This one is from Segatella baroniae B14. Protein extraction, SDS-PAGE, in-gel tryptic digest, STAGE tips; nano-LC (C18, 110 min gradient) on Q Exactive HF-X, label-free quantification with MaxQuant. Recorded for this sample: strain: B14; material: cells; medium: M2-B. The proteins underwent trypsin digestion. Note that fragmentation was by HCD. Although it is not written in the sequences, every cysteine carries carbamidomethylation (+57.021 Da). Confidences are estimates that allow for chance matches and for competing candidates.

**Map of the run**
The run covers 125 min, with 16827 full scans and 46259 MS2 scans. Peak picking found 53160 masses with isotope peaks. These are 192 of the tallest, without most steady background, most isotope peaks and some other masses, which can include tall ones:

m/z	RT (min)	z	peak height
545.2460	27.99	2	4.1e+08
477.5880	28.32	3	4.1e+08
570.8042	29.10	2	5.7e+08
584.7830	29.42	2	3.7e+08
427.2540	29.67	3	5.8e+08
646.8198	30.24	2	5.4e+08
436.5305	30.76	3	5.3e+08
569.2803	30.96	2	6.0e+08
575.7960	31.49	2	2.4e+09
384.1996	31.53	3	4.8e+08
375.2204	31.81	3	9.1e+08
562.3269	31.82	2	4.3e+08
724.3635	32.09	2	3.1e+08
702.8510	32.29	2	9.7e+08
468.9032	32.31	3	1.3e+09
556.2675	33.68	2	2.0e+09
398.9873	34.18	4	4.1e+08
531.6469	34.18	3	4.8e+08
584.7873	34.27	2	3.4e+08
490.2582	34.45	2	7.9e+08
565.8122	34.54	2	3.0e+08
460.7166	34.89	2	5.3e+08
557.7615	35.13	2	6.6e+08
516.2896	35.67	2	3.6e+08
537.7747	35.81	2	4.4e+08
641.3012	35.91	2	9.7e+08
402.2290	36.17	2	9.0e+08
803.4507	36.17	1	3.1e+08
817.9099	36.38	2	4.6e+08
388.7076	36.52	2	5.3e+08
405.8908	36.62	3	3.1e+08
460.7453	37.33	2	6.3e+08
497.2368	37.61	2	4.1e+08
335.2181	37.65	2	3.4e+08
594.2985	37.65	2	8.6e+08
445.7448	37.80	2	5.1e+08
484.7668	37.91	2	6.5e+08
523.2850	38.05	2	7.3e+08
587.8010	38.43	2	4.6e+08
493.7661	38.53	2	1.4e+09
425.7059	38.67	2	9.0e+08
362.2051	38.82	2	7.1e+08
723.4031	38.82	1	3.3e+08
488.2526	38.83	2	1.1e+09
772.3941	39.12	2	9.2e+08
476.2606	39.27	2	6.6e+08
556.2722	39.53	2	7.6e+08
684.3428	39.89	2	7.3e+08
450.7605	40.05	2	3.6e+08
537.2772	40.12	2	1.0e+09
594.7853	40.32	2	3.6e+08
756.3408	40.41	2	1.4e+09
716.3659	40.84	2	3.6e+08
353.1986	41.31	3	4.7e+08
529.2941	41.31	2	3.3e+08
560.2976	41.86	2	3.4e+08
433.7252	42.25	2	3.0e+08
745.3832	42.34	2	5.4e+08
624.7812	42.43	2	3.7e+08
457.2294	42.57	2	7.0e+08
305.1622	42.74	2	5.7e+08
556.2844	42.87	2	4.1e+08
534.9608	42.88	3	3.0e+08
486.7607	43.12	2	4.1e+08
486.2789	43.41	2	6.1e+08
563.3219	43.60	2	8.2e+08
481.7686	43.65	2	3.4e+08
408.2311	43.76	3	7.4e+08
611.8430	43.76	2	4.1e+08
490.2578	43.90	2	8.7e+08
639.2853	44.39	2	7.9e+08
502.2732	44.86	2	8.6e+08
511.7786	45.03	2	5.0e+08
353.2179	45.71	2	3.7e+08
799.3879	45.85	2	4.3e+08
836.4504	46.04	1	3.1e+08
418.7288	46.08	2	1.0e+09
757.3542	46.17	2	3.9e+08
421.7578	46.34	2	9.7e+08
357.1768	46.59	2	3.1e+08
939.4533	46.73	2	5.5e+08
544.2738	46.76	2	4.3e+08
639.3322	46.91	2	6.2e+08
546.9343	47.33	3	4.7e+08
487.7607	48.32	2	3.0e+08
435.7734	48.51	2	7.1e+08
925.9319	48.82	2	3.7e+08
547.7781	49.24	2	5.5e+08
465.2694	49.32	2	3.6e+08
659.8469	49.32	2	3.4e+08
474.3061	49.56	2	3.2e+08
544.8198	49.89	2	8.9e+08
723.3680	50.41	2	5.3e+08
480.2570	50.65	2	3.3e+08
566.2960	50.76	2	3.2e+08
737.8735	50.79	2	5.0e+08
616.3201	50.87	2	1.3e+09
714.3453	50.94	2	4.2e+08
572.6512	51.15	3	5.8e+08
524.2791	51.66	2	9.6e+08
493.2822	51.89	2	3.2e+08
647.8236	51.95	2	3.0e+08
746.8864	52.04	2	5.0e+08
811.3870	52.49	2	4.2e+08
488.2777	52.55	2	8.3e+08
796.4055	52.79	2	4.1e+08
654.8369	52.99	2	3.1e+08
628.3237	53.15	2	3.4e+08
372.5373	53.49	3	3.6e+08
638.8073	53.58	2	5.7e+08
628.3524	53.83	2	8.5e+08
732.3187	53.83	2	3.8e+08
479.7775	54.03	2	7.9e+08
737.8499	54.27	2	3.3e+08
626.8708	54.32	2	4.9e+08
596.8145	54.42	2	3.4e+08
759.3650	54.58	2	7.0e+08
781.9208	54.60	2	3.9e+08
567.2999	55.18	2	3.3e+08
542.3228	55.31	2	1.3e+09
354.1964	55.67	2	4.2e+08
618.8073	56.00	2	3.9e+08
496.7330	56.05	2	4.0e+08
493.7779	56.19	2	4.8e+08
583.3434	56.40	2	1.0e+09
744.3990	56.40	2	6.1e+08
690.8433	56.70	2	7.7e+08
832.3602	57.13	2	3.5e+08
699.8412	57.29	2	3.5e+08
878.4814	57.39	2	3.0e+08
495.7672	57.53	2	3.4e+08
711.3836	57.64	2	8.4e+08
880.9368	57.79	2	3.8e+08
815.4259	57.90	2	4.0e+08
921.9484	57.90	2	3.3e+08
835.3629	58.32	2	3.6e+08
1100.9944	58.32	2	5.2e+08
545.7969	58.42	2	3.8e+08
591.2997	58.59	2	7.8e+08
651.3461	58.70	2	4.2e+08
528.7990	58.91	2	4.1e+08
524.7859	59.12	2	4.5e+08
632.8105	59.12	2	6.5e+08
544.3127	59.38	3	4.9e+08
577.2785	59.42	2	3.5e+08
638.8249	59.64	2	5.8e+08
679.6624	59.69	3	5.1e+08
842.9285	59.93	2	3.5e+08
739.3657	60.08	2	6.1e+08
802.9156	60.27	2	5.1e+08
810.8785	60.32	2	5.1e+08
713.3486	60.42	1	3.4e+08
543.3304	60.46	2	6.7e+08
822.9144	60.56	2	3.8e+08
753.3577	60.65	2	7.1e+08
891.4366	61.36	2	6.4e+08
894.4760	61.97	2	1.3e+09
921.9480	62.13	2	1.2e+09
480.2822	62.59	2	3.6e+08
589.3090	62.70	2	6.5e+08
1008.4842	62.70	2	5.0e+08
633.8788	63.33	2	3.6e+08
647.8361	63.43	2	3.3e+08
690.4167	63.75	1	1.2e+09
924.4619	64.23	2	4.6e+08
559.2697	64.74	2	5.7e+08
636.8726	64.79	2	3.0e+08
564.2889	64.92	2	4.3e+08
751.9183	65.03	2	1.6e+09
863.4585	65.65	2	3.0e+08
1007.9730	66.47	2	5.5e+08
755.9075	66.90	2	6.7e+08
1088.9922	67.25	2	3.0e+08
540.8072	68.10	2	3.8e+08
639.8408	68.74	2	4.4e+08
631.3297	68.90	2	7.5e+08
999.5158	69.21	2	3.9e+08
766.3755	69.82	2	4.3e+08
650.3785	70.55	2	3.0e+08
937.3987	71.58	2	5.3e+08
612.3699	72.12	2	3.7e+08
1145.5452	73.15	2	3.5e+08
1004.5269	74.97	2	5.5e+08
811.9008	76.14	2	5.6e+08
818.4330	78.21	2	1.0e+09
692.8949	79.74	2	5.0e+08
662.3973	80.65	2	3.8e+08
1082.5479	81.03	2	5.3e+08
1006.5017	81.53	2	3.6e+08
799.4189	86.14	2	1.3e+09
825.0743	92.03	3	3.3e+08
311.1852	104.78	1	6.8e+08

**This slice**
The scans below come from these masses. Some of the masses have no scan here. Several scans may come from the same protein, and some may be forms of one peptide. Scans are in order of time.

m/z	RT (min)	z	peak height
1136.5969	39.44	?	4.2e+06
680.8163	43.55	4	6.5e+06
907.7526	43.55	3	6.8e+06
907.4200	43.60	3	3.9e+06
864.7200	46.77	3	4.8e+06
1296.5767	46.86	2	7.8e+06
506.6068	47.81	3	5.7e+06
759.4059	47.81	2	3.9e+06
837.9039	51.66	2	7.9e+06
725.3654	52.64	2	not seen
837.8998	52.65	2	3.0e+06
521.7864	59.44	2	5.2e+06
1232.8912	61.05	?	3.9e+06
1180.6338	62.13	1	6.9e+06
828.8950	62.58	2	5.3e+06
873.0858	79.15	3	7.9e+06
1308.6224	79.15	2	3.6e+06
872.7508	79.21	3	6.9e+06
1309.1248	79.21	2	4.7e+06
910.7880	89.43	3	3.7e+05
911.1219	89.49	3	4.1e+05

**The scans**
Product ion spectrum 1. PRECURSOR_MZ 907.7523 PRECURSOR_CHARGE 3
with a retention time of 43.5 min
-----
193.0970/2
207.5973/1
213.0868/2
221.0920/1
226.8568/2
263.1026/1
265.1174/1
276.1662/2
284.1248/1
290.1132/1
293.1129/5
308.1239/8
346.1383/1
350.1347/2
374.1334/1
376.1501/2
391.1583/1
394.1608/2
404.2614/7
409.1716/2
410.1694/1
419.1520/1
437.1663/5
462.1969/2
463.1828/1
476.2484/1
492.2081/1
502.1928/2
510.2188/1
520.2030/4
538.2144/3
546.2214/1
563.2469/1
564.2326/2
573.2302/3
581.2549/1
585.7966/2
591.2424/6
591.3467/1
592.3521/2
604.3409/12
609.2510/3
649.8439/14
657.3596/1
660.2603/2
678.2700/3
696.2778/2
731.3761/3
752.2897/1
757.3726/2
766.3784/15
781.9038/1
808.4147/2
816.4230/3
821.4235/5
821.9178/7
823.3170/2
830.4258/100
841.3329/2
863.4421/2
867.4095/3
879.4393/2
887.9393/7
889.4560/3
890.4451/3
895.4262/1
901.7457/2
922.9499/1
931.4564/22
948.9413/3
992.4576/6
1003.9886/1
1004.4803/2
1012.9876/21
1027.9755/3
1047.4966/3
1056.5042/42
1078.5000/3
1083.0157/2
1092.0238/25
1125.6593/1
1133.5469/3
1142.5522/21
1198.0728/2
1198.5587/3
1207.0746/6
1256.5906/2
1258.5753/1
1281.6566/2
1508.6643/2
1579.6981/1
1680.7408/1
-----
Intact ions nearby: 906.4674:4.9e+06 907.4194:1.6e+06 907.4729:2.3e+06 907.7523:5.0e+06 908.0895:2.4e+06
Possible identities:
* SGYETASYSDPTYPTQRPDAETRK via the M+1 peak: 99%
Fragment annotation: 830.4258 -> y14++ | 1056.5042 -> y18++ | 1092.0238 -> y19++ | 931.4564 -> y16++ | 1142.5522 -> y20++ | 1012.9876 -> y17++ | 649.8439 -> y11++ | 604.3409 -> y5 | 308.1239 -> b3 | 821.9178 -> y14-NH3++ | 887.9393 -> y15++ | 404.2614 -> y3 | 591.2424 -> b6-H2O | 1207.0746 -> y21++ | 293.1129 -> internal-YE | 437.1663 -> b4 | 821.4235 -> y14-H2O++ | 520.2030 -> b5-H2O | 609.2510 -> b6 | 1198.5587 -> y21-NH3++ | 816.4230 -> y7 | 538.2144 -> b5 | 678.2700 -> b7-H2O | 731.3761 -> y12++ | 1047.4966 -> y18-H2O++ | 1133.5469 -> y20-H2O++ | 1083.0157 -> y19-H2O++ | 1281.6566 -> y11-NH3 | 409.1716 -> a4 | 394.1608 -> internal-YET | 1198.0728 -> y21-H2O++ | 193.0970 -> internal-GY-CO | 376.1501 -> internal-YET-H2O | 696.2778 -> b7 | 350.1347 -> internal-GYE | 213.0868 -> internal-DP | 901.7457 -> parent-NH3+++ | 841.3329 -> b8-H2O | 1004.4803 -> y17-NH3++ | 419.1520 -> b4-H2O | 922.9499 -> y16-NH3++ | 581.2549 -> a6 | 221.0920 -> internal-GY | 510.2188 -> a5 | 463.1828 -> internal-YSDP | 265.1174 -> internal-TY | 284.1248 -> internal-PDA | 290.1132 -> b3-H2O | 781.9038 -> y13++ | 1003.9886 -> y17-H2O++

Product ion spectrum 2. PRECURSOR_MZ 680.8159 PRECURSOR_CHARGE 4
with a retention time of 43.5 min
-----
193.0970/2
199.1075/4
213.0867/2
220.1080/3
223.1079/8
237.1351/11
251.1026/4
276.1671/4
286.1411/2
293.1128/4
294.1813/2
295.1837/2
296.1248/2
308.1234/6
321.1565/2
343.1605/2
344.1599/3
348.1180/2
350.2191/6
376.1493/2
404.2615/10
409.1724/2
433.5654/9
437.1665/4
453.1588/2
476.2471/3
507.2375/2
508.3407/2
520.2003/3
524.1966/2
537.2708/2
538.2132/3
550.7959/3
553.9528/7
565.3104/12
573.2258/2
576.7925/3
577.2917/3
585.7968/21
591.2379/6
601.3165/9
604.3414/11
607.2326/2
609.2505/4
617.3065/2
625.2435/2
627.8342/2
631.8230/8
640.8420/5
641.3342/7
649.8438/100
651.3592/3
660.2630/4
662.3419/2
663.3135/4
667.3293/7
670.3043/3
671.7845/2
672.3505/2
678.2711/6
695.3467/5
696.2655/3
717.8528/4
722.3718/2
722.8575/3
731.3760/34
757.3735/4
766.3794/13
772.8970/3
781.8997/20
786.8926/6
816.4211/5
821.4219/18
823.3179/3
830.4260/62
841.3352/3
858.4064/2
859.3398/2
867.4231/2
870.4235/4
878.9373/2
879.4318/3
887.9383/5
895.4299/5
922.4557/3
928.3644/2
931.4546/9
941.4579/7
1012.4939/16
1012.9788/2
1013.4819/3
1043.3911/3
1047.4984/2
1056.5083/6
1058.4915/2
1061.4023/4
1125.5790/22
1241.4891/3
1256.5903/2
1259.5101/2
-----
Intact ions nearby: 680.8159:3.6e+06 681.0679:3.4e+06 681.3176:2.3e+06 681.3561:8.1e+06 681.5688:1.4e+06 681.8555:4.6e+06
Possible identities:
* SGYETASYSDPTYPTQRPDAETRK: 99%
Fragment annotation: 649.8438 -> y11++ | 830.4260 -> y14++ | 731.3760 -> y12++ | 781.8997 -> y13++ | 821.4219 -> y14-H2O++ | 604.3414 -> y5 | 404.2615 -> y3 | 601.3165 -> y10++ | 433.5654 -> y11+++ | 931.4546 -> y16++ | 223.1079 -> internal-SY-CO | 641.3342 -> y11-NH3++ | 553.9528 -> y14+++ | 591.2379 -> b6-H2O | 308.1234 -> b3 | 678.2711 -> b7-H2O | 1056.5083 -> y18++ | 640.8420 -> y11-H2O++ | 816.4211 -> y7 | 695.3467 -> internal-PTQRPD | 887.9383 -> y15++ | 609.2505 -> b6 | 1061.4023 -> b10 | 293.1128 -> internal-YE | 437.1665 -> b4 | 251.1026 -> internal-SY | 199.1075 -> internal-PT | 1241.4891 -> b12-H2O | 1043.3911 -> b10-H2O | 1013.4819 -> y17++ isotope | 722.8575 -> y12-NH3++ | 520.2003 -> b5-H2O | 841.3352 -> b8-H2O | 922.4557 -> y16-H2O++ | 879.4318 -> y15-NH3++ | 772.8970 -> y13-H2O++ | 538.2132 -> b5 | 550.7959 -> y9++ | 878.9373 -> y15-H2O++ | 1259.5101 -> b12 | 859.3398 -> b8 | 1012.9788 -> y17++ | 453.1588 -> internal-SYSD | 213.0867 -> internal-DP | 409.1724 -> a4 | 722.3718 -> y12-H2O++ | 928.3644 -> b9-H2O | 1047.4984 -> y18-H2O++
Further peaks fit a co-eluting peptide: VHLAATVYSDASK/2 at m/z 681.36, with 237.1351 -> b2 | 350.2191 -> b3 | 507.2375 -> y5 | 670.3043 -> y6 | 870.4235 -> y8 | 941.4579 -> y9 | 1012.4939 -> y10 | 1125.5790 -> y11

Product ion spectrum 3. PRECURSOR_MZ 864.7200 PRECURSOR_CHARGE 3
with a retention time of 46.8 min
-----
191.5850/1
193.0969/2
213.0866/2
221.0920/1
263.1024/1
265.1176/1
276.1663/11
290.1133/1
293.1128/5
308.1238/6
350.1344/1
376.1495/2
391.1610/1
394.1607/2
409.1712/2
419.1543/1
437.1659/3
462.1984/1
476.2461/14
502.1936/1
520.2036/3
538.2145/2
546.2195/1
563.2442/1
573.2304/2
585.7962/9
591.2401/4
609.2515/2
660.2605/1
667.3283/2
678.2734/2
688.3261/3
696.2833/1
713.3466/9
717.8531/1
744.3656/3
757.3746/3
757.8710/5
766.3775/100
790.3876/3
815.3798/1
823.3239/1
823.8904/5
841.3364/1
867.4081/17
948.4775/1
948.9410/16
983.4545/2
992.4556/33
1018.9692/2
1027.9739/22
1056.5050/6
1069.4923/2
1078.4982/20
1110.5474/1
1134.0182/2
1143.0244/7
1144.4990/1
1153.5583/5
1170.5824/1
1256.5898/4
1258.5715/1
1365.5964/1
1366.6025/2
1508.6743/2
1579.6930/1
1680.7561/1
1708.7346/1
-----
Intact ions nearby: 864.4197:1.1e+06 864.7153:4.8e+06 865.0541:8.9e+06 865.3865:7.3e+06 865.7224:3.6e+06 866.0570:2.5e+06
Relative to scan 2, this peptide measures about 128.10 Da lighter. The peaks in common include scan 2's b3, b4, b5 and b6. Shifted by that mass, divided by the ion's charge: scan 2's y3 to 276.1663 (y2 here), y5 to 476.2461 (y4 here), y7 to 688.3261 (y6 here), y11++ to 585.7962 (y10++ here), y12++ to 667.3283 (y11++ here).
Possible identities:
* SGYETASYSDPTYPTQRPDAETR: 99%
Fragment annotation: 766.3775 -> y13++ | 992.4556 -> y17++ | 1027.9739 -> y18++ | 1078.4982 -> y19++ | 867.4081 -> y15++ | 948.9410 -> y16++ | 476.2461 -> y4 | 276.1663 -> y2 | 585.7962 -> y10++ | 1143.0244 -> y20++ | 308.1238 -> b3 | 1056.5050 -> y9-NH3 | 1153.5583 -> y10-NH3 | 293.1128 -> internal-YE | 823.8904 -> y14++ | 757.8710 -> y13-NH3++ | 591.2401 -> b6-H2O | 437.1659 -> b4 | 520.2036 -> b5-H2O | 688.3261 -> y6 | 757.3746 -> y13-H2O++ | 1134.0182 -> y20-H2O++ | 193.0969 -> internal-GY-CO | 213.0866 -> internal-DP | 376.1495 -> internal-YET-H2O | 1069.4923 -> y19-H2O++ | 667.3283 -> y11++ | 538.2145 -> b5 | 983.4545 -> y17-H2O++ | 409.1712 -> a4 | 1018.9692 -> y18-H2O++ | 609.2515 -> b6 | 678.2734 -> b7-H2O | 394.1607 -> internal-YET | 350.1344 -> internal-GYE | 1170.5824 -> y10 | 290.1133 -> b3-H2O | 815.3798 -> y14-NH3++ | 419.1543 -> b4-H2O | 221.0920 -> internal-GY | 717.8531 -> y12++ | 265.1176 -> internal-TY | 696.2833 -> b7 | 841.3364 -> b8-H2O

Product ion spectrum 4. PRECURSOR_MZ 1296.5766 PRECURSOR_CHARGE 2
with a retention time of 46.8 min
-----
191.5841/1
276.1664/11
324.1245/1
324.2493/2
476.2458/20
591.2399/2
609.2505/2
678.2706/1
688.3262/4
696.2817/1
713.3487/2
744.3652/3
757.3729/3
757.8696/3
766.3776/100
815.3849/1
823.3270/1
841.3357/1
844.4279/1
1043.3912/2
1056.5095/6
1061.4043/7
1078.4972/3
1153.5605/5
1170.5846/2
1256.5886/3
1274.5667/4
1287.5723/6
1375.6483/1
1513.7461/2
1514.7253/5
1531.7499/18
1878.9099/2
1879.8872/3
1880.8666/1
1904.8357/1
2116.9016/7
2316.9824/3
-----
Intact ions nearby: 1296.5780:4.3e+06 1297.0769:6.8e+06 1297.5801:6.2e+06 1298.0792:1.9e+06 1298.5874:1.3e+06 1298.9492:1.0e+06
The same neutral mass as scan 3, in a different charge state and at about the same time. The peaks in common include that scan's b6, b7, y2, y4, y6, y10, y13++ and y19++.
Possible identities:
* SGYETASYSDPTYPTQRPDAETR: 90%
Fragment annotation: 766.3776 -> y13++ | 476.2458 -> y4 | 1531.7499 -> y13 | 276.1664 -> y2 | 1061.4043 -> b10 | 2116.9016 -> b19 | 1056.5095 -> y9-NH3 | 1287.5723 -> parent-H2O++ | 1153.5605 -> y10-NH3 | 1514.7253 -> y13-NH3 | 688.3262 -> y6 | 757.8696 -> y13-NH3++ | 1078.4972 -> y19++ | 2316.9824 -> b21 | 757.3729 -> y13-H2O++ | 1170.5846 -> y10 | 591.2399 -> b6-H2O | 1513.7461 -> y13-H2O | 609.2505 -> b6 | 1043.3912 -> b10-H2O | 841.3357 -> b8-H2O | 844.4279 -> y7 | 696.2817 -> b7 | 678.2706 -> b7-H2O | 815.3849 -> y14-NH3++ | 1904.8357 -> b17

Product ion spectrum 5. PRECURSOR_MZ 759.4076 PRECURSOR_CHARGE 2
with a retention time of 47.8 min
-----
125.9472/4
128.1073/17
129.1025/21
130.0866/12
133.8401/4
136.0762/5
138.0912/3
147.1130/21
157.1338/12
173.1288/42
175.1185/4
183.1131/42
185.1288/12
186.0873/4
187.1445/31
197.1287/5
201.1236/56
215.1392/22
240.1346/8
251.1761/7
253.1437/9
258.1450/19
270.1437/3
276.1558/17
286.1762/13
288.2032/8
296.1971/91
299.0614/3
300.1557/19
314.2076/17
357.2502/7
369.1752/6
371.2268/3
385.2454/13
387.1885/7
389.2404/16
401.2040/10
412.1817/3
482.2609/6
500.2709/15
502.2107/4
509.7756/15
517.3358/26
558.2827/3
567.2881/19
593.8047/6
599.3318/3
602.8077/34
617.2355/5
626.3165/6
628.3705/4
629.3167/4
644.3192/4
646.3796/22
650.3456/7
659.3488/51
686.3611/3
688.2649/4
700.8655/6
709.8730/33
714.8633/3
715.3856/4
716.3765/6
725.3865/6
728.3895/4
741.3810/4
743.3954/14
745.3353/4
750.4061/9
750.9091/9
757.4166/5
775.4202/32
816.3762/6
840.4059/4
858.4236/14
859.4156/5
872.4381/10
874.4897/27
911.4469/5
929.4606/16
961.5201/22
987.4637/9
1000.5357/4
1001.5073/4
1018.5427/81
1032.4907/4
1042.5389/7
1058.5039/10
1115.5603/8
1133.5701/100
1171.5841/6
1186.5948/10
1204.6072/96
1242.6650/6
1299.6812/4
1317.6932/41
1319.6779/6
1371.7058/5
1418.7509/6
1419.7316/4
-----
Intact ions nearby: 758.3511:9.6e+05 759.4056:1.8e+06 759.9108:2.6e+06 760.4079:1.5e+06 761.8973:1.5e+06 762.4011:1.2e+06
Possible identities:
* VTLADGSVEEKIEK: 99%
Fragment annotation: 1133.5701 -> y10 | 1204.6072 -> y11 | 296.1971 -> b3-H2O | 1018.5427 -> y9 | 201.1236 -> b2 | 659.3488 -> y12++ | 173.1288 -> a2 | 183.1131 -> b2-H2O | 1317.6932 -> y12 | 602.8077 -> y11++ | 709.8730 -> y13++ | 775.4202 -> y6 | 187.1445 -> internal-TL-CO | 874.4897 -> y7 | 517.3358 -> y4 | 646.3796 -> y5 | 215.1392 -> internal-TL | 961.5201 -> y8 | 129.1025 -> y1-H2O | 147.1130 -> y1 | 300.1557 -> internal-LAD | 258.1450 -> y2-H2O | 567.2881 -> y10++ | 276.1558 -> y2 | 314.2076 -> b3 | 389.2404 -> y3 | 509.7756 -> y9++ | 500.2709 -> b5 | 743.3954 -> b8 | 286.1762 -> internal-TLA | 385.2454 -> b4 | 185.1288 -> internal-LA | 157.1338 -> internal-LA-CO | 130.0866 -> y1-NH3 | 1186.5948 -> y11-H2O | 401.2040 -> internal-TLAD | 872.4381 -> b9 | 750.9091 -> parent-H2O++ isotope | 750.4061 -> parent-H2O++ | 1115.5603 -> y10-H2O | 357.2502 -> a4 | 650.3456 -> y12-H2O++ | 387.1885 -> internal-EEK | 369.1752 -> internal-EEK-H2O | 482.2609 -> b5-H2O | 593.8047 -> y11-H2O++ | 725.3865 -> b8-H2O | 1242.6650 -> b12 | 626.3165 -> b7-H2O | 700.8655 -> y13-H2O++ | 1418.7509 -> y13 | 757.4166 -> y6-H2O | 1371.7058 -> b13 | 197.1287 -> internal-TL-H2O | 1000.5357 -> y9-H2O | 628.3705 -> y5-H2O | 1299.6812 -> y12-H2O | 1001.5073 -> y9-NH3 | 558.2827 -> y10-H2O++ | 686.3611 -> b13++ | 371.2268 -> y3-H2O

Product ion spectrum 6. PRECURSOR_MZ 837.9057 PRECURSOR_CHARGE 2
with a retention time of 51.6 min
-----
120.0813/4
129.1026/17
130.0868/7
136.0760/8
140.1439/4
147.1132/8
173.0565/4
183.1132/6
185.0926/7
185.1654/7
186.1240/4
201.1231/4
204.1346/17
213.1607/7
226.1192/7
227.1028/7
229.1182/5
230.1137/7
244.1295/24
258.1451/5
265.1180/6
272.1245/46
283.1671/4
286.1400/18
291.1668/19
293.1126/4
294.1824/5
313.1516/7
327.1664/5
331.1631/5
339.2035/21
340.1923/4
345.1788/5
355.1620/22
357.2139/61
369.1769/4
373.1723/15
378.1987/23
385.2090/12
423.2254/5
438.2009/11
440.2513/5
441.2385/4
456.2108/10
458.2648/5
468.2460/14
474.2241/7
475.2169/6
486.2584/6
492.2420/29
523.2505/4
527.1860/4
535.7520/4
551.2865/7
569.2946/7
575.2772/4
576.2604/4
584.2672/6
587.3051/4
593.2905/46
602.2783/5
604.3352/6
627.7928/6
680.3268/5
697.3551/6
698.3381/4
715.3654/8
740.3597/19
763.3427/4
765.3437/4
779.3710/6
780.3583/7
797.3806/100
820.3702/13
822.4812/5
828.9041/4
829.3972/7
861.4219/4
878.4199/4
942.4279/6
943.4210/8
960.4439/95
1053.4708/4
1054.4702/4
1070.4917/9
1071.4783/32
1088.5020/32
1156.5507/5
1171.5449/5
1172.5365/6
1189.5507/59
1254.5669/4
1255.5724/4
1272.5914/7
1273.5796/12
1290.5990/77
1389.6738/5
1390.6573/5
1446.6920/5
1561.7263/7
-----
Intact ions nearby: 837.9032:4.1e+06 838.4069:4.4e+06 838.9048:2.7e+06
Possible identities:
* LN(deam)GVTTQYGFTNSSGK: 99%
Fragment annotation: 797.3806 -> y8 | 960.4439 -> y9 | 1290.5990 -> y12 | 357.2139 -> a4 | 1189.5507 -> y11 | 272.1245 -> internal-N(deam)GV | 593.2905 -> y6 | 1071.4783 -> y10-NH3 | 1088.5020 -> y10 | 492.2420 -> y5 | 378.1987 -> y4 | 291.1668 -> y3 | 740.3597 -> y7 | 286.1400 -> b3 | 129.1026 -> y1-H2O | 204.1346 -> y2 | 373.1723 -> internal-N(deam)GVT | 468.2460 -> b5-H2O | 1273.5796 -> y12-NH3 | 385.2090 -> b4 | 1070.4917 -> y10-H2O | 136.0760 -> Imm-Y | 147.1132 -> y1 | 715.3654 -> b7 | 943.4210 -> y9-NH3 | 1272.5914 -> y12-H2O | 780.3583 -> y8-NH3 | 569.2946 -> b6-H2O | 829.3972 -> parent-NH3++ | 313.1516 -> internal-TTQ-H2O | 1561.7263 -> y15 | 230.1137 -> internal-TQ | 130.0868 -> y1-NH3 | 486.2584 -> b5 | 942.4279 -> y9-H2O | 697.3551 -> b7-H2O | 779.3710 -> y8-H2O | 475.2169 -> y5-NH3 | 1446.6920 -> y14 | 229.1182 -> b2 | 458.2648 -> a5 | 331.1631 -> internal-TTQ | 1389.6738 -> y13 | 1171.5449 -> y11-H2O | 258.1451 -> a3 | 576.2604 -> y6-NH3 | 120.0813 -> Imm-F | 878.4199 -> b8 | 186.1240 -> y2-H2O | 201.1231 -> a2 | 587.3051 -> b6 | 535.7520 -> y10-H2O++ | 575.2772 -> y6-H2O | 828.9041 -> parent-H2O++ | 698.3381 -> b7-NH3 | 173.0565 -> internal-N(deam)G

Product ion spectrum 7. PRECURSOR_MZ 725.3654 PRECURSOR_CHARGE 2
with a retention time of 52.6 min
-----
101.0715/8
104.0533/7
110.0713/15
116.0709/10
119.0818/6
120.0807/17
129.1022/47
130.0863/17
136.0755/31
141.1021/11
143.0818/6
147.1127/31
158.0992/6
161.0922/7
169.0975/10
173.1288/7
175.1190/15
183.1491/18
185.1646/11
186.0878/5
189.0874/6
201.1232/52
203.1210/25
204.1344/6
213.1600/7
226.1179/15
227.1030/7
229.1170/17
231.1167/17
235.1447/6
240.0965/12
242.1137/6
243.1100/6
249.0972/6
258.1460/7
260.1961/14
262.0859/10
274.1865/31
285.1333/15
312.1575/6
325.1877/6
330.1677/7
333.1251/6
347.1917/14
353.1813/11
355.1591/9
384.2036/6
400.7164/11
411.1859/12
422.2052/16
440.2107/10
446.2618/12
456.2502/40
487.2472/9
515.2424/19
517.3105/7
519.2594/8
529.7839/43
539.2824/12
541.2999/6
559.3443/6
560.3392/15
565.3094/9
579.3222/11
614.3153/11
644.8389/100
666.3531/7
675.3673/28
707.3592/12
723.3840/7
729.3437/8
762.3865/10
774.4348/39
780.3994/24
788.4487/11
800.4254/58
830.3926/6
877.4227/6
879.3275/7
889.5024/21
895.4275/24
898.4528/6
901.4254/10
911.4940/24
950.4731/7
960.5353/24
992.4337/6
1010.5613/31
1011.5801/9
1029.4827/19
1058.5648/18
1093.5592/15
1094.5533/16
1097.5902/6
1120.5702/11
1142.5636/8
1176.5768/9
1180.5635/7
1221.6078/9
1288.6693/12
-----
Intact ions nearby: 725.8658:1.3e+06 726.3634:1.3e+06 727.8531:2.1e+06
Possible identities:
* DITCATTQIVAEK: 99%
Fragment annotation: 201.1232 -> a2 | 129.1022 -> y1-H2O | 147.1127 -> y1 | 960.5353 -> y9 | 889.5024 -> y8 | 229.1170 -> b2 | 130.0863 -> y1-NH3 | 347.1917 -> y3 | 446.2618 -> y4 | 1120.5702 -> y10 | 788.4487 -> y7 | 1221.6078 -> y11 | 101.0715 -> Imm-Q | 330.1677 -> b3 | 258.1460 -> y2-H2O | 312.1575 -> b3-H2O | 559.3443 -> y5

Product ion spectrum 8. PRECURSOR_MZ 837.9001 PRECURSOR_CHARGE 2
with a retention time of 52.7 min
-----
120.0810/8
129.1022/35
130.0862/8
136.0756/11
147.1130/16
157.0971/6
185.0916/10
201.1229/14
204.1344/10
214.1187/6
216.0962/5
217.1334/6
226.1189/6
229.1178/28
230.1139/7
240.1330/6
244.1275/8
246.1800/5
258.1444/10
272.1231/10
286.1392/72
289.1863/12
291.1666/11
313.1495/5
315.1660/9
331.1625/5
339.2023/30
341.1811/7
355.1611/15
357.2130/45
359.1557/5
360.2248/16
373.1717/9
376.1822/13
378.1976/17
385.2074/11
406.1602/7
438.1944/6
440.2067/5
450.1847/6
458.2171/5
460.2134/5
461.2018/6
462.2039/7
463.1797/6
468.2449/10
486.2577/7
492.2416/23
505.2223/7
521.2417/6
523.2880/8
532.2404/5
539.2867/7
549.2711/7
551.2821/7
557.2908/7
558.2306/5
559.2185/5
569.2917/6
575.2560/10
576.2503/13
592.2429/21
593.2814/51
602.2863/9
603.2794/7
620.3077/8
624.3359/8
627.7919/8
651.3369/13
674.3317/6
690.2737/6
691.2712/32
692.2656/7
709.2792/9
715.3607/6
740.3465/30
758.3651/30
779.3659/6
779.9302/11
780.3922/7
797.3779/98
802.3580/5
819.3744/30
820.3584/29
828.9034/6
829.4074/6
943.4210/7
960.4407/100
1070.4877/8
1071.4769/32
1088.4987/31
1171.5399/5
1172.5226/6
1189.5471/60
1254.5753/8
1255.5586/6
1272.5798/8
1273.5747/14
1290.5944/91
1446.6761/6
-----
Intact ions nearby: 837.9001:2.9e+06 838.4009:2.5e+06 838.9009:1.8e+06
Same precursor as scan 6. Shared peaks include that scan's y4, y5, y8, y9, y10, y11, y12 and y14.
Possible identities:
* LN(deam)GVTTQYGFTNSSGK: 98%
Fragment annotation: 960.4407 -> y9 | 797.3779 -> y8 | 1290.5944 -> y12 | 286.1392 -> b3 | 1189.5471 -> y11 | 357.2130 -> a4 | 129.1022 -> y1-H2O | 1071.4769 -> y10-NH3 | 1088.4987 -> y10 | 229.1178 -> b2 | 492.2416 -> y5 | 378.1976 -> y4 | 147.1130 -> y1 | 201.1229 -> a2 | 1273.5747 -> y12-NH3 | 136.0756 -> Imm-Y | 385.2074 -> b4 | 291.1666 -> y3 | 204.1344 -> y2 | 258.1444 -> a3 | 468.2449 -> b5-H2O | 272.1231 -> internal-N(deam)GV | 373.1717 -> internal-N(deam)GVT | 130.0862 -> y1-NH3 | 120.0810 -> Imm-F | 1070.4877 -> y10-H2O | 1272.5798 -> y12-H2O | 943.4210 -> y9-NH3 | 486.2577 -> b5 | 230.1139 -> internal-TQ | 829.4074 -> parent-H2O++ isotope | 569.2917 -> b6-H2O | 1172.5226 -> y11-NH3 | 779.3659 -> y8-H2O | 828.9034 -> parent-H2O++ | 157.0971 -> internal-GV | 715.3607 -> b7 | 1446.6761 -> y14 | 1171.5399 -> y11-H2O | 313.1495 -> internal-TTQ-H2O | 331.1625 -> internal-TTQ | 216.0962 -> internal-TN

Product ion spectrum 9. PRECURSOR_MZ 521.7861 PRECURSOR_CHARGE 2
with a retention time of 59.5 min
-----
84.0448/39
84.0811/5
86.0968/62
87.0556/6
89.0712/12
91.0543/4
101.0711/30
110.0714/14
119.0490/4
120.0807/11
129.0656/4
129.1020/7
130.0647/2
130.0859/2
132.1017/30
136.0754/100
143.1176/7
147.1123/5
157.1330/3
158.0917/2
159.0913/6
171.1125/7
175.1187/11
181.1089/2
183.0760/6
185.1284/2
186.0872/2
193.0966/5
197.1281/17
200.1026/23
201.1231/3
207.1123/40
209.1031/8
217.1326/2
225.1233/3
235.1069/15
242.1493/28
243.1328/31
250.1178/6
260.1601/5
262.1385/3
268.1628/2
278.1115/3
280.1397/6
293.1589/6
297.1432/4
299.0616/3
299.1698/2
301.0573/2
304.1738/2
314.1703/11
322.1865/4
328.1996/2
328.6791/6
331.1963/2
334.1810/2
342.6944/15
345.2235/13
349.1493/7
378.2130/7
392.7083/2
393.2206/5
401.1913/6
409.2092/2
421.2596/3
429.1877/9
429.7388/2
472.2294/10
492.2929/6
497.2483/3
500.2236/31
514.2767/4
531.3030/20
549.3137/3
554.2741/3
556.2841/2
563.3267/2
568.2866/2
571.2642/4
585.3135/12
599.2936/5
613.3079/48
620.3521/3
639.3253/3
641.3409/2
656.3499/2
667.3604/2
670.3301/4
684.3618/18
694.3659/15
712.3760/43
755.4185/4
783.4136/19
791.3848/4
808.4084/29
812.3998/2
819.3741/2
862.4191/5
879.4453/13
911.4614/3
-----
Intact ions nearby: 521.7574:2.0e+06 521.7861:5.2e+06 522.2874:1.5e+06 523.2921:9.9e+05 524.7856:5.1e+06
Possible identities:
* GYAHALVAQL: 99%
Fragment annotation: 136.0754 -> Imm-Y | 86.0968 -> Imm-L/I | 613.3079 -> b6 | 712.3760 -> b7 | 207.1123 -> internal-YA-CO | 84.0448 -> Imm-Q-NH3 | 500.2236 -> b5 | 243.1328 -> y2-NH3 | 132.1017 -> y1 | 101.0711 -> Imm-Q | 242.1493 -> y2-H2O | 200.1026 -> internal-AQ | 783.4136 -> b8 | 235.1069 -> internal-YA | 694.3659 -> b7-H2O | 110.0714 -> Imm-H | 585.3135 -> a6 | 314.1703 -> y3-NH3 | 472.2294 -> a5 | 429.1877 -> b4 | 209.1031 -> internal-AH | 171.1125 -> internal-VA | 143.1176 -> internal-VA-CO | 280.1397 -> internal-AHA | 401.1913 -> a4 | 193.0966 -> a2 | 260.1601 -> y2 | 393.2206 -> internal-AHAL | 755.4185 -> a8 | 322.1865 -> internal-HAL | 157.1330 -> internal-AL-CO | 181.1089 -> internal-AH-CO | 185.1284 -> internal-AL | 331.1963 -> y3 | 299.1698 -> internal-VAQ

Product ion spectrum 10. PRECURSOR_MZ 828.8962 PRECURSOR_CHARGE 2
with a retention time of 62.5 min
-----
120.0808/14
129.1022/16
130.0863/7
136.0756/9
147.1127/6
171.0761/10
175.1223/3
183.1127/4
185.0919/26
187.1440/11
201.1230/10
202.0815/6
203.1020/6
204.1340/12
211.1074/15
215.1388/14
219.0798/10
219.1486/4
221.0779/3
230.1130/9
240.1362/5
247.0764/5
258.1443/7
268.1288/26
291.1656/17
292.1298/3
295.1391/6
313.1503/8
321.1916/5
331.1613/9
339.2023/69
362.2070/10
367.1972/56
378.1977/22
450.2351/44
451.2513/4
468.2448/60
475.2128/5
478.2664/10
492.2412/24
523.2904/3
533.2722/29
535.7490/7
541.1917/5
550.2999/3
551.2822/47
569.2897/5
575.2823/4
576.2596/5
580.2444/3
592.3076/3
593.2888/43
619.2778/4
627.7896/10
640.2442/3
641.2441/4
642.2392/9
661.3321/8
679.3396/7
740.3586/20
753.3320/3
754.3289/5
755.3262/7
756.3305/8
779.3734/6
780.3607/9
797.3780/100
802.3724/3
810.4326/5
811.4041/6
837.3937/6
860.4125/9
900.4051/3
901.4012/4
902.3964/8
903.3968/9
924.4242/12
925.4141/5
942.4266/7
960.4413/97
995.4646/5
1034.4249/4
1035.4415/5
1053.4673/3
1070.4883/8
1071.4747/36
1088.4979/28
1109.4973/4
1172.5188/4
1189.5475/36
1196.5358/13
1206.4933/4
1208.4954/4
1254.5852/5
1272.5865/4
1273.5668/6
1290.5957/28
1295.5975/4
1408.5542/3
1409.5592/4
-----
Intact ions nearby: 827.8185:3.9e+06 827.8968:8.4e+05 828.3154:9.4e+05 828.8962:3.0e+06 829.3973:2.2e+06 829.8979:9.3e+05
Relative to scan 8, this peptide measures about 18.01 Da lighter. The peaks in common include scan 8's y3, y4, y5, y8, y9, y10, y11 and y12. Moved by the same mass: that scan's b2 to 211.1074, b3 to 268.1288, b4 to 367.1972, b5 to 468.2448.
Possible identities:
* LN(-nh3)GVTTQYGFTNSSGK: 75%
Fragment annotation: 797.3780 -> y8 | 960.4413 -> y9 | 339.2023 -> a4 | 468.2448 -> b5 | 367.1972 -> b4 | 551.2822 -> b6-H2O | 450.2351 -> b5-H2O | 593.2888 -> y6 | 1189.5475 -> y11 | 1071.4747 -> y10-NH3 | 1290.5957 -> y12 | 1088.4979 -> y10 | 185.0919 -> internal-TT-H2O | 268.1288 -> b3 | 492.2412 -> y5 | 378.1977 -> y4 | 740.3586 -> y7 | 291.1656 -> y3 | 129.1022 -> y1-H2O | 211.1074 -> b2 | 120.0808 -> Imm-F | 204.1340 -> y2 | 201.1230 -> internal-VT | 230.1130 -> internal-TQ | 136.0756 -> Imm-Y | 860.4125 -> b8 | 331.1613 -> internal-TTQ | 313.1503 -> internal-TTQ-H2O | 1070.4883 -> y10-H2O | 535.7490 -> y10-H2O++ | 942.4266 -> y9-H2O | 130.0863 -> y1-NH3 | 679.3396 -> b7-H2O | 258.1443 -> internal-GVT | 147.1127 -> y1 | 779.3734 -> y8-H2O | 202.0815 -> internal-NS | 1273.5668 -> y12-NH3 | 203.1020 -> internal-TT | 475.2128 -> y5-NH3 | 240.1362 -> a3 | 569.2897 -> b6 | 576.2596 -> y6-NH3 | 1172.5188 -> y11-NH3 | 183.1127 -> a2 | 575.2823 -> y6-H2O | 1272.5865 -> y12-H2O | 292.1298 -> internal-QY | 900.4051 -> b9-NH3

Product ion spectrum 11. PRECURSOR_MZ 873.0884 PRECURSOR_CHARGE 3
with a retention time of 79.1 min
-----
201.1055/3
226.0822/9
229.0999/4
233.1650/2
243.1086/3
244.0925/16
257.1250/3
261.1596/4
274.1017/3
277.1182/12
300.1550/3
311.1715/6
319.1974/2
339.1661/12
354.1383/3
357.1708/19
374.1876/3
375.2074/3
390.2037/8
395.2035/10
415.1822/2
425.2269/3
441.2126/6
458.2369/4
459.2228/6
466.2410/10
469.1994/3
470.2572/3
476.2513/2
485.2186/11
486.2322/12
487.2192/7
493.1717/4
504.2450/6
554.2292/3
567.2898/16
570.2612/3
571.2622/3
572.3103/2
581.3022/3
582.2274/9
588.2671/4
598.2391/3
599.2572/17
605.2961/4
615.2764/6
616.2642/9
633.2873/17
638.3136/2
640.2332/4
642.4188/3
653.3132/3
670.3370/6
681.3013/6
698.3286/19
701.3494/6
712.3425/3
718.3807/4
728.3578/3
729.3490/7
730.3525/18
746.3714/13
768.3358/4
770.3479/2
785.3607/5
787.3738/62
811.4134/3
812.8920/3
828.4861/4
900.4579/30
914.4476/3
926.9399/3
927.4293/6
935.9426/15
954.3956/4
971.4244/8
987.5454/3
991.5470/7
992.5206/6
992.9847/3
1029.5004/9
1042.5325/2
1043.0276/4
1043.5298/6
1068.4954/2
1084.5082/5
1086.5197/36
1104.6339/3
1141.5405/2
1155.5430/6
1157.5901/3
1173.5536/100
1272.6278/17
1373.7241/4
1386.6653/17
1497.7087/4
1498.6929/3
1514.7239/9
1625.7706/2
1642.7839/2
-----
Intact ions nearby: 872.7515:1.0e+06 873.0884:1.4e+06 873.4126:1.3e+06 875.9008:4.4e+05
Possible identities:
* ENLFEIPMQQNVSGELGYTAGYR via the M+1 peak: 99%
Fragment annotation: 1173.5536 -> y11 | 787.3738 -> y7 | 1086.5197 -> y10 | 900.4579 -> y8 | 698.3286 -> internal-PMQQNV | 730.3525 -> y6 | 1386.6653 -> y13 | 599.2572 -> internal-PMQQN | 1272.6278 -> y12 | 633.2873 -> b5 | 567.2898 -> y5 | 244.0925 -> b2 | 935.9426 -> y17++ | 746.3714 -> b6 | 486.2322 -> b4-H2O | 339.1661 -> b3-H2O | 277.1182 -> internal-FE | 485.2186 -> internal-PMQQ | 395.2035 -> y3 | 466.2410 -> y4 | 1514.7239 -> y14 | 616.2642 -> b5-NH3 | 226.0822 -> b2-H2O | 1029.5004 -> y9 | 390.2037 -> internal-LFE | 729.3490 -> b6-NH3 | 487.2192 -> b4-NH3 | 504.2450 -> b4 | 927.4293 -> y17-NH3++ | 615.2764 -> b5-H2O | 1155.5430 -> y11-H2O | 1084.5082 -> b9-H2O | 229.0999 -> internal-PM | 1497.7087 -> y14-NH3 | 605.2961 -> a5 | 261.1596 -> internal-LF | 718.3807 -> a6 | 201.1055 -> internal-PM-CO | 812.8920 -> y15-H2O++ | 712.3425 -> y6-H2O | 257.1250 -> internal-QQ | 728.3578 -> b6-H2O | 926.9399 -> y17-H2O++ | 274.1017 -> internal-SGE | 300.1550 -> internal-GEL | 243.1086 -> internal-QN | 1642.7839 -> y15 | 233.1650 -> internal-LF-CO | 476.2513 -> a4 | 770.3479 -> y7-NH3

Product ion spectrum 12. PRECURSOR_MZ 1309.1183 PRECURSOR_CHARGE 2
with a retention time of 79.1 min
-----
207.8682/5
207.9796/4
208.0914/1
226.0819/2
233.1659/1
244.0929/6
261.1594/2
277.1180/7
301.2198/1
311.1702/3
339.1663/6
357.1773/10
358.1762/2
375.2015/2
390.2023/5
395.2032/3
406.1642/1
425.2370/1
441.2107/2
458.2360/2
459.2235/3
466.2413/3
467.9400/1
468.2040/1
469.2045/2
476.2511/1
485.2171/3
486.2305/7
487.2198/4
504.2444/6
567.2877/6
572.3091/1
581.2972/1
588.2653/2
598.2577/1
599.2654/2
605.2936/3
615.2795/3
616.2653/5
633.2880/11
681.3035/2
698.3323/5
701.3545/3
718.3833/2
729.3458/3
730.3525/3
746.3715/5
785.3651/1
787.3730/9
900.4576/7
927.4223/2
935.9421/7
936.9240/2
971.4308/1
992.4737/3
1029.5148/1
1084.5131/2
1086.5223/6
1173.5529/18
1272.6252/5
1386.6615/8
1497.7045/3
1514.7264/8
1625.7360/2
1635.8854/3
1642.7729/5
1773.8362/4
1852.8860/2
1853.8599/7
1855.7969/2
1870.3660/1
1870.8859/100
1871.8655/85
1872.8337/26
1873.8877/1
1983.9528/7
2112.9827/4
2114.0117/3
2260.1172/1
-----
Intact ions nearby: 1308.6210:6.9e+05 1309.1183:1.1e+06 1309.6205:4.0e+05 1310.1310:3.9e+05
Possible identities:
* ENLFEIPMQQNVSGELGYTAGYR via the M+1 peak: 99%
Fragment annotation: 1870.8859 -> y17 | 1173.5529 -> y11 | 633.2880 -> b5 | 357.1773 -> b3 | 787.3730 -> y7 | 1386.6615 -> y13 | 1514.7264 -> y14 | 1983.9528 -> y18 | 935.9421 -> y17++ | 900.4576 -> y8 | 277.1180 -> internal-FE | 486.2305 -> b4-H2O | 1853.8599 -> y17-NH3 | 339.1663 -> b3-H2O | 1086.5223 -> y10 | 244.0929 -> b2 | 504.2444 -> b4 | 567.2877 -> y5 | 390.2023 -> internal-LFE | 616.2653 -> b5-NH3 | 1642.7729 -> y15 | 1272.6252 -> y12 | 698.3323 -> internal-PMQQNV | 746.3715 -> b6 | 487.2198 -> b4-NH3 | 2112.9827 -> y19 | 1773.8362 -> y16 | 615.2795 -> b5-H2O | 395.2032 -> y3 | 730.3525 -> y6 | 729.3458 -> b6-NH3 | 485.2171 -> internal-PMQQ | 605.2936 -> a5 | 466.2413 -> y4 | 992.4737 -> y18++ | 1497.7045 -> y14-NH3 | 375.2015 -> internal-NLF | 261.1594 -> internal-LF | 226.0819 -> b2-H2O | 927.4223 -> y17-NH3++ | 1084.5131 -> b9-H2O | 233.1659 -> internal-LF-CO | 476.2511 -> a4

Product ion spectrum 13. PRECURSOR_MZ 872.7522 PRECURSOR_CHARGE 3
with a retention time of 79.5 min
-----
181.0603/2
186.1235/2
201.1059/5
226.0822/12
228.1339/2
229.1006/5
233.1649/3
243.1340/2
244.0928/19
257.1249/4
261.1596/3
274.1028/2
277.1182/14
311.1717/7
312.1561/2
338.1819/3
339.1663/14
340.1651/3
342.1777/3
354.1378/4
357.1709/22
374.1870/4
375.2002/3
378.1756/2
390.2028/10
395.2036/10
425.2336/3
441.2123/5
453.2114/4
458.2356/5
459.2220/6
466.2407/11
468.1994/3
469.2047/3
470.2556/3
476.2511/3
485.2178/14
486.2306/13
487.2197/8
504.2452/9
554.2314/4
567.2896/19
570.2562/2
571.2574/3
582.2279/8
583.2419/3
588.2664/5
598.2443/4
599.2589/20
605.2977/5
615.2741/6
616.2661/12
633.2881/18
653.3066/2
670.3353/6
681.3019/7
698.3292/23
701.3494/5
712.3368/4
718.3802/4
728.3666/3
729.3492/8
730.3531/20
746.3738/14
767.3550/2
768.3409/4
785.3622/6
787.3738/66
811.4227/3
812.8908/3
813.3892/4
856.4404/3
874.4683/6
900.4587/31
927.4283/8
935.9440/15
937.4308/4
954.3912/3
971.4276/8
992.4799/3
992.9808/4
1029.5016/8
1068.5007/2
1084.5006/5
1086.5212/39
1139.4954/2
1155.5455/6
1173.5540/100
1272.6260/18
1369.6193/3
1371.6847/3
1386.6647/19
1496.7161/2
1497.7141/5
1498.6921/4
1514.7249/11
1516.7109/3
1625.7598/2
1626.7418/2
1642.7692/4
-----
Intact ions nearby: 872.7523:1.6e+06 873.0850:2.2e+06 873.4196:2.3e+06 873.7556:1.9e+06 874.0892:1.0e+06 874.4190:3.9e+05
Possible identities:
* ENLFEIPMQQNVSGELGYTAGYR: 99%
Fragment annotation: 1173.5540 -> y11 | 787.3738 -> y7 | 1086.5212 -> y10 | 900.4587 -> y8 | 698.3292 -> internal-PMQQNV | 730.3531 -> y6 | 599.2589 -> internal-PMQQN | 244.0928 -> b2 | 1386.6647 -> y13 | 567.2896 -> y5 | 633.2881 -> b5 | 1272.6260 -> y12 | 935.9440 -> y17++ | 746.3738 -> b6 | 485.2178 -> internal-PMQQ | 277.1182 -> internal-FE | 339.1663 -> b3-H2O | 486.2306 -> b4-H2O | 226.0822 -> b2-H2O | 616.2661 -> b5-NH3 | 1514.7249 -> y14 | 466.2407 -> y4 | 395.2036 -> y3 | 390.2028 -> internal-LFE | 504.2452 -> b4 | 1029.5016 -> y9 | 487.2197 -> b4-NH3 | 729.3492 -> b6-NH3 | 927.4283 -> y17-NH3++ | 615.2741 -> b5-H2O | 1155.5455 -> y11-H2O | 229.1006 -> internal-PM | 605.2977 -> a5 | 201.1059 -> internal-PM-CO | 992.9808 -> y18++ isotope | 718.3802 -> a6 | 813.3892 -> y15-NH3++ | 1642.7692 -> y15 | 257.1249 -> internal-QQ | 712.3368 -> y6-H2O | 261.1596 -> internal-LF | 728.3666 -> b6-H2O | 812.8908 -> y15-H2O++ | 476.2511 -> a4 | 375.2002 -> internal-NLF | 233.1649 -> internal-LF-CO | 992.4799 -> y18++ | 338.1819 -> y2 | 342.1777 -> internal-QNV | 274.1028 -> internal-SGE | 378.1756 -> y3-NH3 | 228.1339 -> internal-NL | 1625.7598 -> y15-NH3 | 243.1340 -> internal-EI | 1496.7161 -> y14-H2O

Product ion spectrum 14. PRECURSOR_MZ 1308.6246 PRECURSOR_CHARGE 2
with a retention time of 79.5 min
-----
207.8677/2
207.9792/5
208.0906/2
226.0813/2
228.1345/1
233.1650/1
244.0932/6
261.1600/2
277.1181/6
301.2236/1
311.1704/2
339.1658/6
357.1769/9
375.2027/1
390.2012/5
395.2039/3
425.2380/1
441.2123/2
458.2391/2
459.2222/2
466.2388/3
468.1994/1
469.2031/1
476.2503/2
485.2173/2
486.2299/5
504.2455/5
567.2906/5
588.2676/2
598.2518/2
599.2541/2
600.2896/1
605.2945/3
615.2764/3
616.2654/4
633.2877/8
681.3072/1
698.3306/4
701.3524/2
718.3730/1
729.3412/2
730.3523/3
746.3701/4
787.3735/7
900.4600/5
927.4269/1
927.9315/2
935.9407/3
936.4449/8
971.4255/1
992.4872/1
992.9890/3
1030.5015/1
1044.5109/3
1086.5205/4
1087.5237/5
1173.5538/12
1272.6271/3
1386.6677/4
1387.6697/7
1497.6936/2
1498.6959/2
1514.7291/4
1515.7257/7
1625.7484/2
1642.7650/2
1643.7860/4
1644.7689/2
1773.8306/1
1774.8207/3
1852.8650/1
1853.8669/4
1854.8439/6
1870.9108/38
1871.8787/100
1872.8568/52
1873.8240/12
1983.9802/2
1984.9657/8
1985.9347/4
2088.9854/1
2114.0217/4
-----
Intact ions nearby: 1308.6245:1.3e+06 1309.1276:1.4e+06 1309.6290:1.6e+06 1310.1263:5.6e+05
Same neutral mass as scan 13, in a different charge state and at about the same time. The peaks in common include that scan's y10, y11, y12, y13, y14, y15, y17++ and y18++.
Possible identities:
* ENLFEIPMQQNVSGELGYTAGYR: 99%
Fragment annotation: 1173.5538 -> y11 | 357.1769 -> b3 | 633.2877 -> b5 | 787.3735 -> y7 | 339.1658 -> b3-H2O | 244.0932 -> b2 | 486.2299 -> b4-H2O | 1087.5237 -> y10 isotope | 567.2906 -> y5 | 390.2012 -> internal-LFE | 504.2455 -> b4 | 900.4600 -> y8 | 1086.5205 -> y10 | 616.2654 -> b5-NH3 | 1386.6677 -> y13 | 1853.8669 -> y17-NH3 | 746.3701 -> b6 | 698.3306 -> internal-PMQQNV | 1514.7291 -> y14 | 1272.6271 -> y12 | 395.2039 -> y3 | 730.3523 -> y6 | 615.2764 -> b5-H2O | 935.9407 -> y17++ | 466.2388 -> y4 | 605.2945 -> a5 | 1983.9802 -> y18 | 729.3412 -> b6-NH3 | 1642.7650 -> y15 | 1498.6959 -> y14-NH3 isotope | 226.0813 -> b2-H2O | 485.2173 -> internal-PMQQ | 1497.6936 -> y14-NH3 | 1625.7484 -> y15-NH3 | 927.9315 -> y17-NH3++ isotope | 476.2503 -> a4 | 1773.8306 -> y16 | 927.4269 -> y17-NH3++ | 1852.8650 -> y17-H2O | 375.2027 -> internal-NLF | 992.4872 -> y18++ | 718.3730 -> a6

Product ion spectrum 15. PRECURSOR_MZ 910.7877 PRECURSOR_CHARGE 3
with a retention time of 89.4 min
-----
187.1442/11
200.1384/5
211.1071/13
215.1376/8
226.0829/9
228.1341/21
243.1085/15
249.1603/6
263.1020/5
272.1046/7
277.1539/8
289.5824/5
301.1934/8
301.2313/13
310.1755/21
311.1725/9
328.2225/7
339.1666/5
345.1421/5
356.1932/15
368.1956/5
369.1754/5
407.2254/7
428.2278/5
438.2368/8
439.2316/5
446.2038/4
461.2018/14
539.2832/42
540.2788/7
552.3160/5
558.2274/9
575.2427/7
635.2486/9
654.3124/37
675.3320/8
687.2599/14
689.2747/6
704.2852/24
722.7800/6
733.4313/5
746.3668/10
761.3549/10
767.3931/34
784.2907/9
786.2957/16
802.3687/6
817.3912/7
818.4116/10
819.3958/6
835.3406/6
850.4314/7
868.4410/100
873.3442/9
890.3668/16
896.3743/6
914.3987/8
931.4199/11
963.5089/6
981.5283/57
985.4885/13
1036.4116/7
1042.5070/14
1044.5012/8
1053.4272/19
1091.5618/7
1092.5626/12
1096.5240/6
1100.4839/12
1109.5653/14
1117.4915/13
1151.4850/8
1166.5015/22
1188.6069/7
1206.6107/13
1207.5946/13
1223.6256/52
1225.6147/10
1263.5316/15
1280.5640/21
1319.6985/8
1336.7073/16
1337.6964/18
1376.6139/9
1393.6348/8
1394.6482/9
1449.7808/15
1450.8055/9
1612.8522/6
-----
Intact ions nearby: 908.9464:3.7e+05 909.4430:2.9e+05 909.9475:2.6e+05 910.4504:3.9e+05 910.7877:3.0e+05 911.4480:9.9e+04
Possible identities:
* LNPSFENEWYLLNQLTLDTQYK via the M+1 peak: 99%
Fragment annotation: 868.4410 -> y7 | 981.5283 -> y8 | 1223.6256 -> y10 | 539.2832 -> y4 | 654.3124 -> y5 | 767.3931 -> y6 | 704.2852 -> internal-PSFENE | 228.1341 -> b2 | 1280.5640 -> b10 | 310.1755 -> y2 | 1336.7073 -> y11 | 1263.5316 -> b10-NH3 | 1449.7808 -> y12 | 243.1085 -> internal-NQ | 356.1932 -> internal-LNQ | 461.2018 -> internal-PSFE | 1109.5653 -> y9 | 1206.6107 -> y10-NH3 | 1117.4915 -> b9 | 211.1071 -> b2-NH3 | 1092.5626 -> y9-NH3 | 1100.4839 -> b9-NH3 | 187.1442 -> internal-LT-CO | 931.4199 -> b8 | 1376.6139 -> b11-NH3 | 1394.6482 -> b11 isotope | 1319.6985 -> y11-NH3 | 914.3987 -> b8-NH3 | 277.1539 -> internal-YL | 215.1376 -> internal-LT | 438.2368 -> y3 | 1393.6348 -> b11 | 328.2225 -> internal-LTL | 575.2427 -> internal-PSFEN | 1091.5618 -> y9-H2O | 850.4314 -> y7-H2O | 963.5089 -> y8-H2O | 1612.8522 -> y13 | 802.3687 -> b7 | 249.1603 -> internal-YL-CO | 200.1384 -> a2 | 345.1421 -> internal-DTQ | 446.2038 -> internal-NPSF

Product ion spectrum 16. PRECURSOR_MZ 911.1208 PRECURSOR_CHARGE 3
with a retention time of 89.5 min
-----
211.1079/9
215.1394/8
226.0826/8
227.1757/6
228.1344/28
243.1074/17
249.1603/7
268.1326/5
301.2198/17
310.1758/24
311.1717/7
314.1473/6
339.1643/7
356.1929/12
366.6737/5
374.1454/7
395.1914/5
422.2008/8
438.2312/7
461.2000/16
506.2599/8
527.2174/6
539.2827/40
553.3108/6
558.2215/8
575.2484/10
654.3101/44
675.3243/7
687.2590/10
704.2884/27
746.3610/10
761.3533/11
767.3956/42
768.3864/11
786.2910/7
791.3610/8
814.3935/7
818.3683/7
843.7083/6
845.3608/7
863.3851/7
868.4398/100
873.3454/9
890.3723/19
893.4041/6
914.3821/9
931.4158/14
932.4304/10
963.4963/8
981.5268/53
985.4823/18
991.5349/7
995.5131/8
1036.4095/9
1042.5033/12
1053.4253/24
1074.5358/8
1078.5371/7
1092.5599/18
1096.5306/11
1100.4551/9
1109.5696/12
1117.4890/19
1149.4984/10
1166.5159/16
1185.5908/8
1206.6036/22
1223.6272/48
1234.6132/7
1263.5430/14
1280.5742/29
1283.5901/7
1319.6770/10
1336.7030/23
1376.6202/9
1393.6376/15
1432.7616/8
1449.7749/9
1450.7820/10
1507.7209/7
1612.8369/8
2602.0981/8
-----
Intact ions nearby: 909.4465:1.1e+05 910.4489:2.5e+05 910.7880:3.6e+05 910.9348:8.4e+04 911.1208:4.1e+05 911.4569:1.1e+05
Possible identities:
* LNPSFENEWYLLNQLTLDTQYK via the M+2 peak: 99%
Fragment annotation: 868.4398 -> y7 | 981.5268 -> y8 | 1223.6272 -> y10 | 654.3101 -> y5 | 767.3956 -> y6 | 539.2827 -> y4 | 1280.5742 -> b10 | 228.1344 -> b2 | 704.2884 -> internal-PSFENE | 310.1758 -> y2 | 1336.7030 -> y11 | 1206.6036 -> y10-NH3 | 1117.4890 -> b9 | 1092.5599 -> y9-NH3 | 243.1074 -> internal-NQ | 461.2000 -> internal-PSFE | 1393.6376 -> b11 | 1263.5430 -> b10-NH3 | 931.4158 -> b8 | 356.1929 -> internal-LNQ | 1109.5696 -> y9 | 1319.6770 -> y11-NH3 | 1450.7820 -> y12 isotope | 575.2484 -> internal-PSFEN | 211.1079 -> b2-NH3 | 1100.4551 -> b9-NH3 | 1376.6202 -> b11-NH3 | 1449.7749 -> y12 | 914.3821 -> b8-NH3 | 1612.8369 -> y13 | 963.4963 -> y8-H2O | 215.1394 -> internal-LT | 1432.7616 -> y12-NH3 | 438.2312 -> y3 | 227.1757 -> internal-LL | 395.1914 -> b4-NH3

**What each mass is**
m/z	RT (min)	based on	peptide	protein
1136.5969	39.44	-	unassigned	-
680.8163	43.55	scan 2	SGYETASYSDPTYPTQRPDAETRK	Putative RagB/SusD domain protein (D8DZJ9)
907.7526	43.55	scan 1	SGYETASYSDPTYPTQRPDAETRK via the M+1 peak	Putative RagB/SusD domain protein (D8DZJ9)
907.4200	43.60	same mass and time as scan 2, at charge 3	SGYETASYSDPTYPTQRPDAETRK	Putative RagB/SusD domain protein (D8DZJ9)
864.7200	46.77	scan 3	SGYETASYSDPTYPTQRPDAETR	Putative RagB/SusD domain protein (D8DZJ9)
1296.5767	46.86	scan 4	SGYETASYSDPTYPTQRPDAETR	Putative RagB/SusD domain protein (D8DZJ9)
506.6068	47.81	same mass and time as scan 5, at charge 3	VTLADGSVEEKIEK	Putative RagB/SusD domain protein (D8DZJ9)
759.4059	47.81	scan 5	VTLADGSVEEKIEK	Putative RagB/SusD domain protein (D8DZJ9)
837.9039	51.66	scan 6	LN(deam)GVTTQYGFTNSSGK	Putative RagB/SusD domain protein (D8DZJ9)
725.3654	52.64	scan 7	DITCATTQIVAEK	Putative RagB/SusD domain protein (D8DZJ9)
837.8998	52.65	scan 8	LN(deam)GVTTQYGFTNSSGK	Putative RagB/SusD domain protein (D8DZJ9)
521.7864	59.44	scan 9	GYAHALVAQL	Putative RagB/SusD domain protein (D8DZJ9)
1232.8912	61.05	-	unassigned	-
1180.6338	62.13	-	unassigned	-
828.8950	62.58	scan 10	LN(-nh3)GVTTQYGFTNSSGK (uncertain)	Putative RagB/SusD domain protein (D8DZJ9), if the peptide is right
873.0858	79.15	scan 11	ENLFEIPMQQNVSGELGYTAGYR via the M+1 peak	Putative RagB/SusD domain protein (D8DZJ9)
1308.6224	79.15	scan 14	ENLFEIPMQQNVSGELGYTAGYR	Putative RagB/SusD domain protein (D8DZJ9)
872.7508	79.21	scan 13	ENLFEIPMQQNVSGELGYTAGYR	Putative RagB/SusD domain protein (D8DZJ9)
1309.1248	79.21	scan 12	ENLFEIPMQQNVSGELGYTAGYR via the M+1 peak	Putative RagB/SusD domain protein (D8DZJ9)
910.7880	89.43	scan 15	LNPSFENEWYLLNQLTLDTQYK via the M+1 peak	Putative RagB/SusD domain protein (D8DZJ9)
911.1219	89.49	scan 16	LNPSFENEWYLLNQLTLDTQYK via the M+2 peak	Putative RagB/SusD domain protein (D8DZJ9)

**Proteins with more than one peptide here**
- Scans 1, 2, 3, 4, 5, 6, 7, 8, 9, 11, 12, 13, 14, 15 and 16: 8 peptides of Putative RagB/SusD domain protein (PBR_0605, D8DZJ9, Segatella baroniae). These scans cover residues 217-226, 241-264, 285-345, 364-376 and 385-398 of its 666 residues. Scan 10 may belong here too.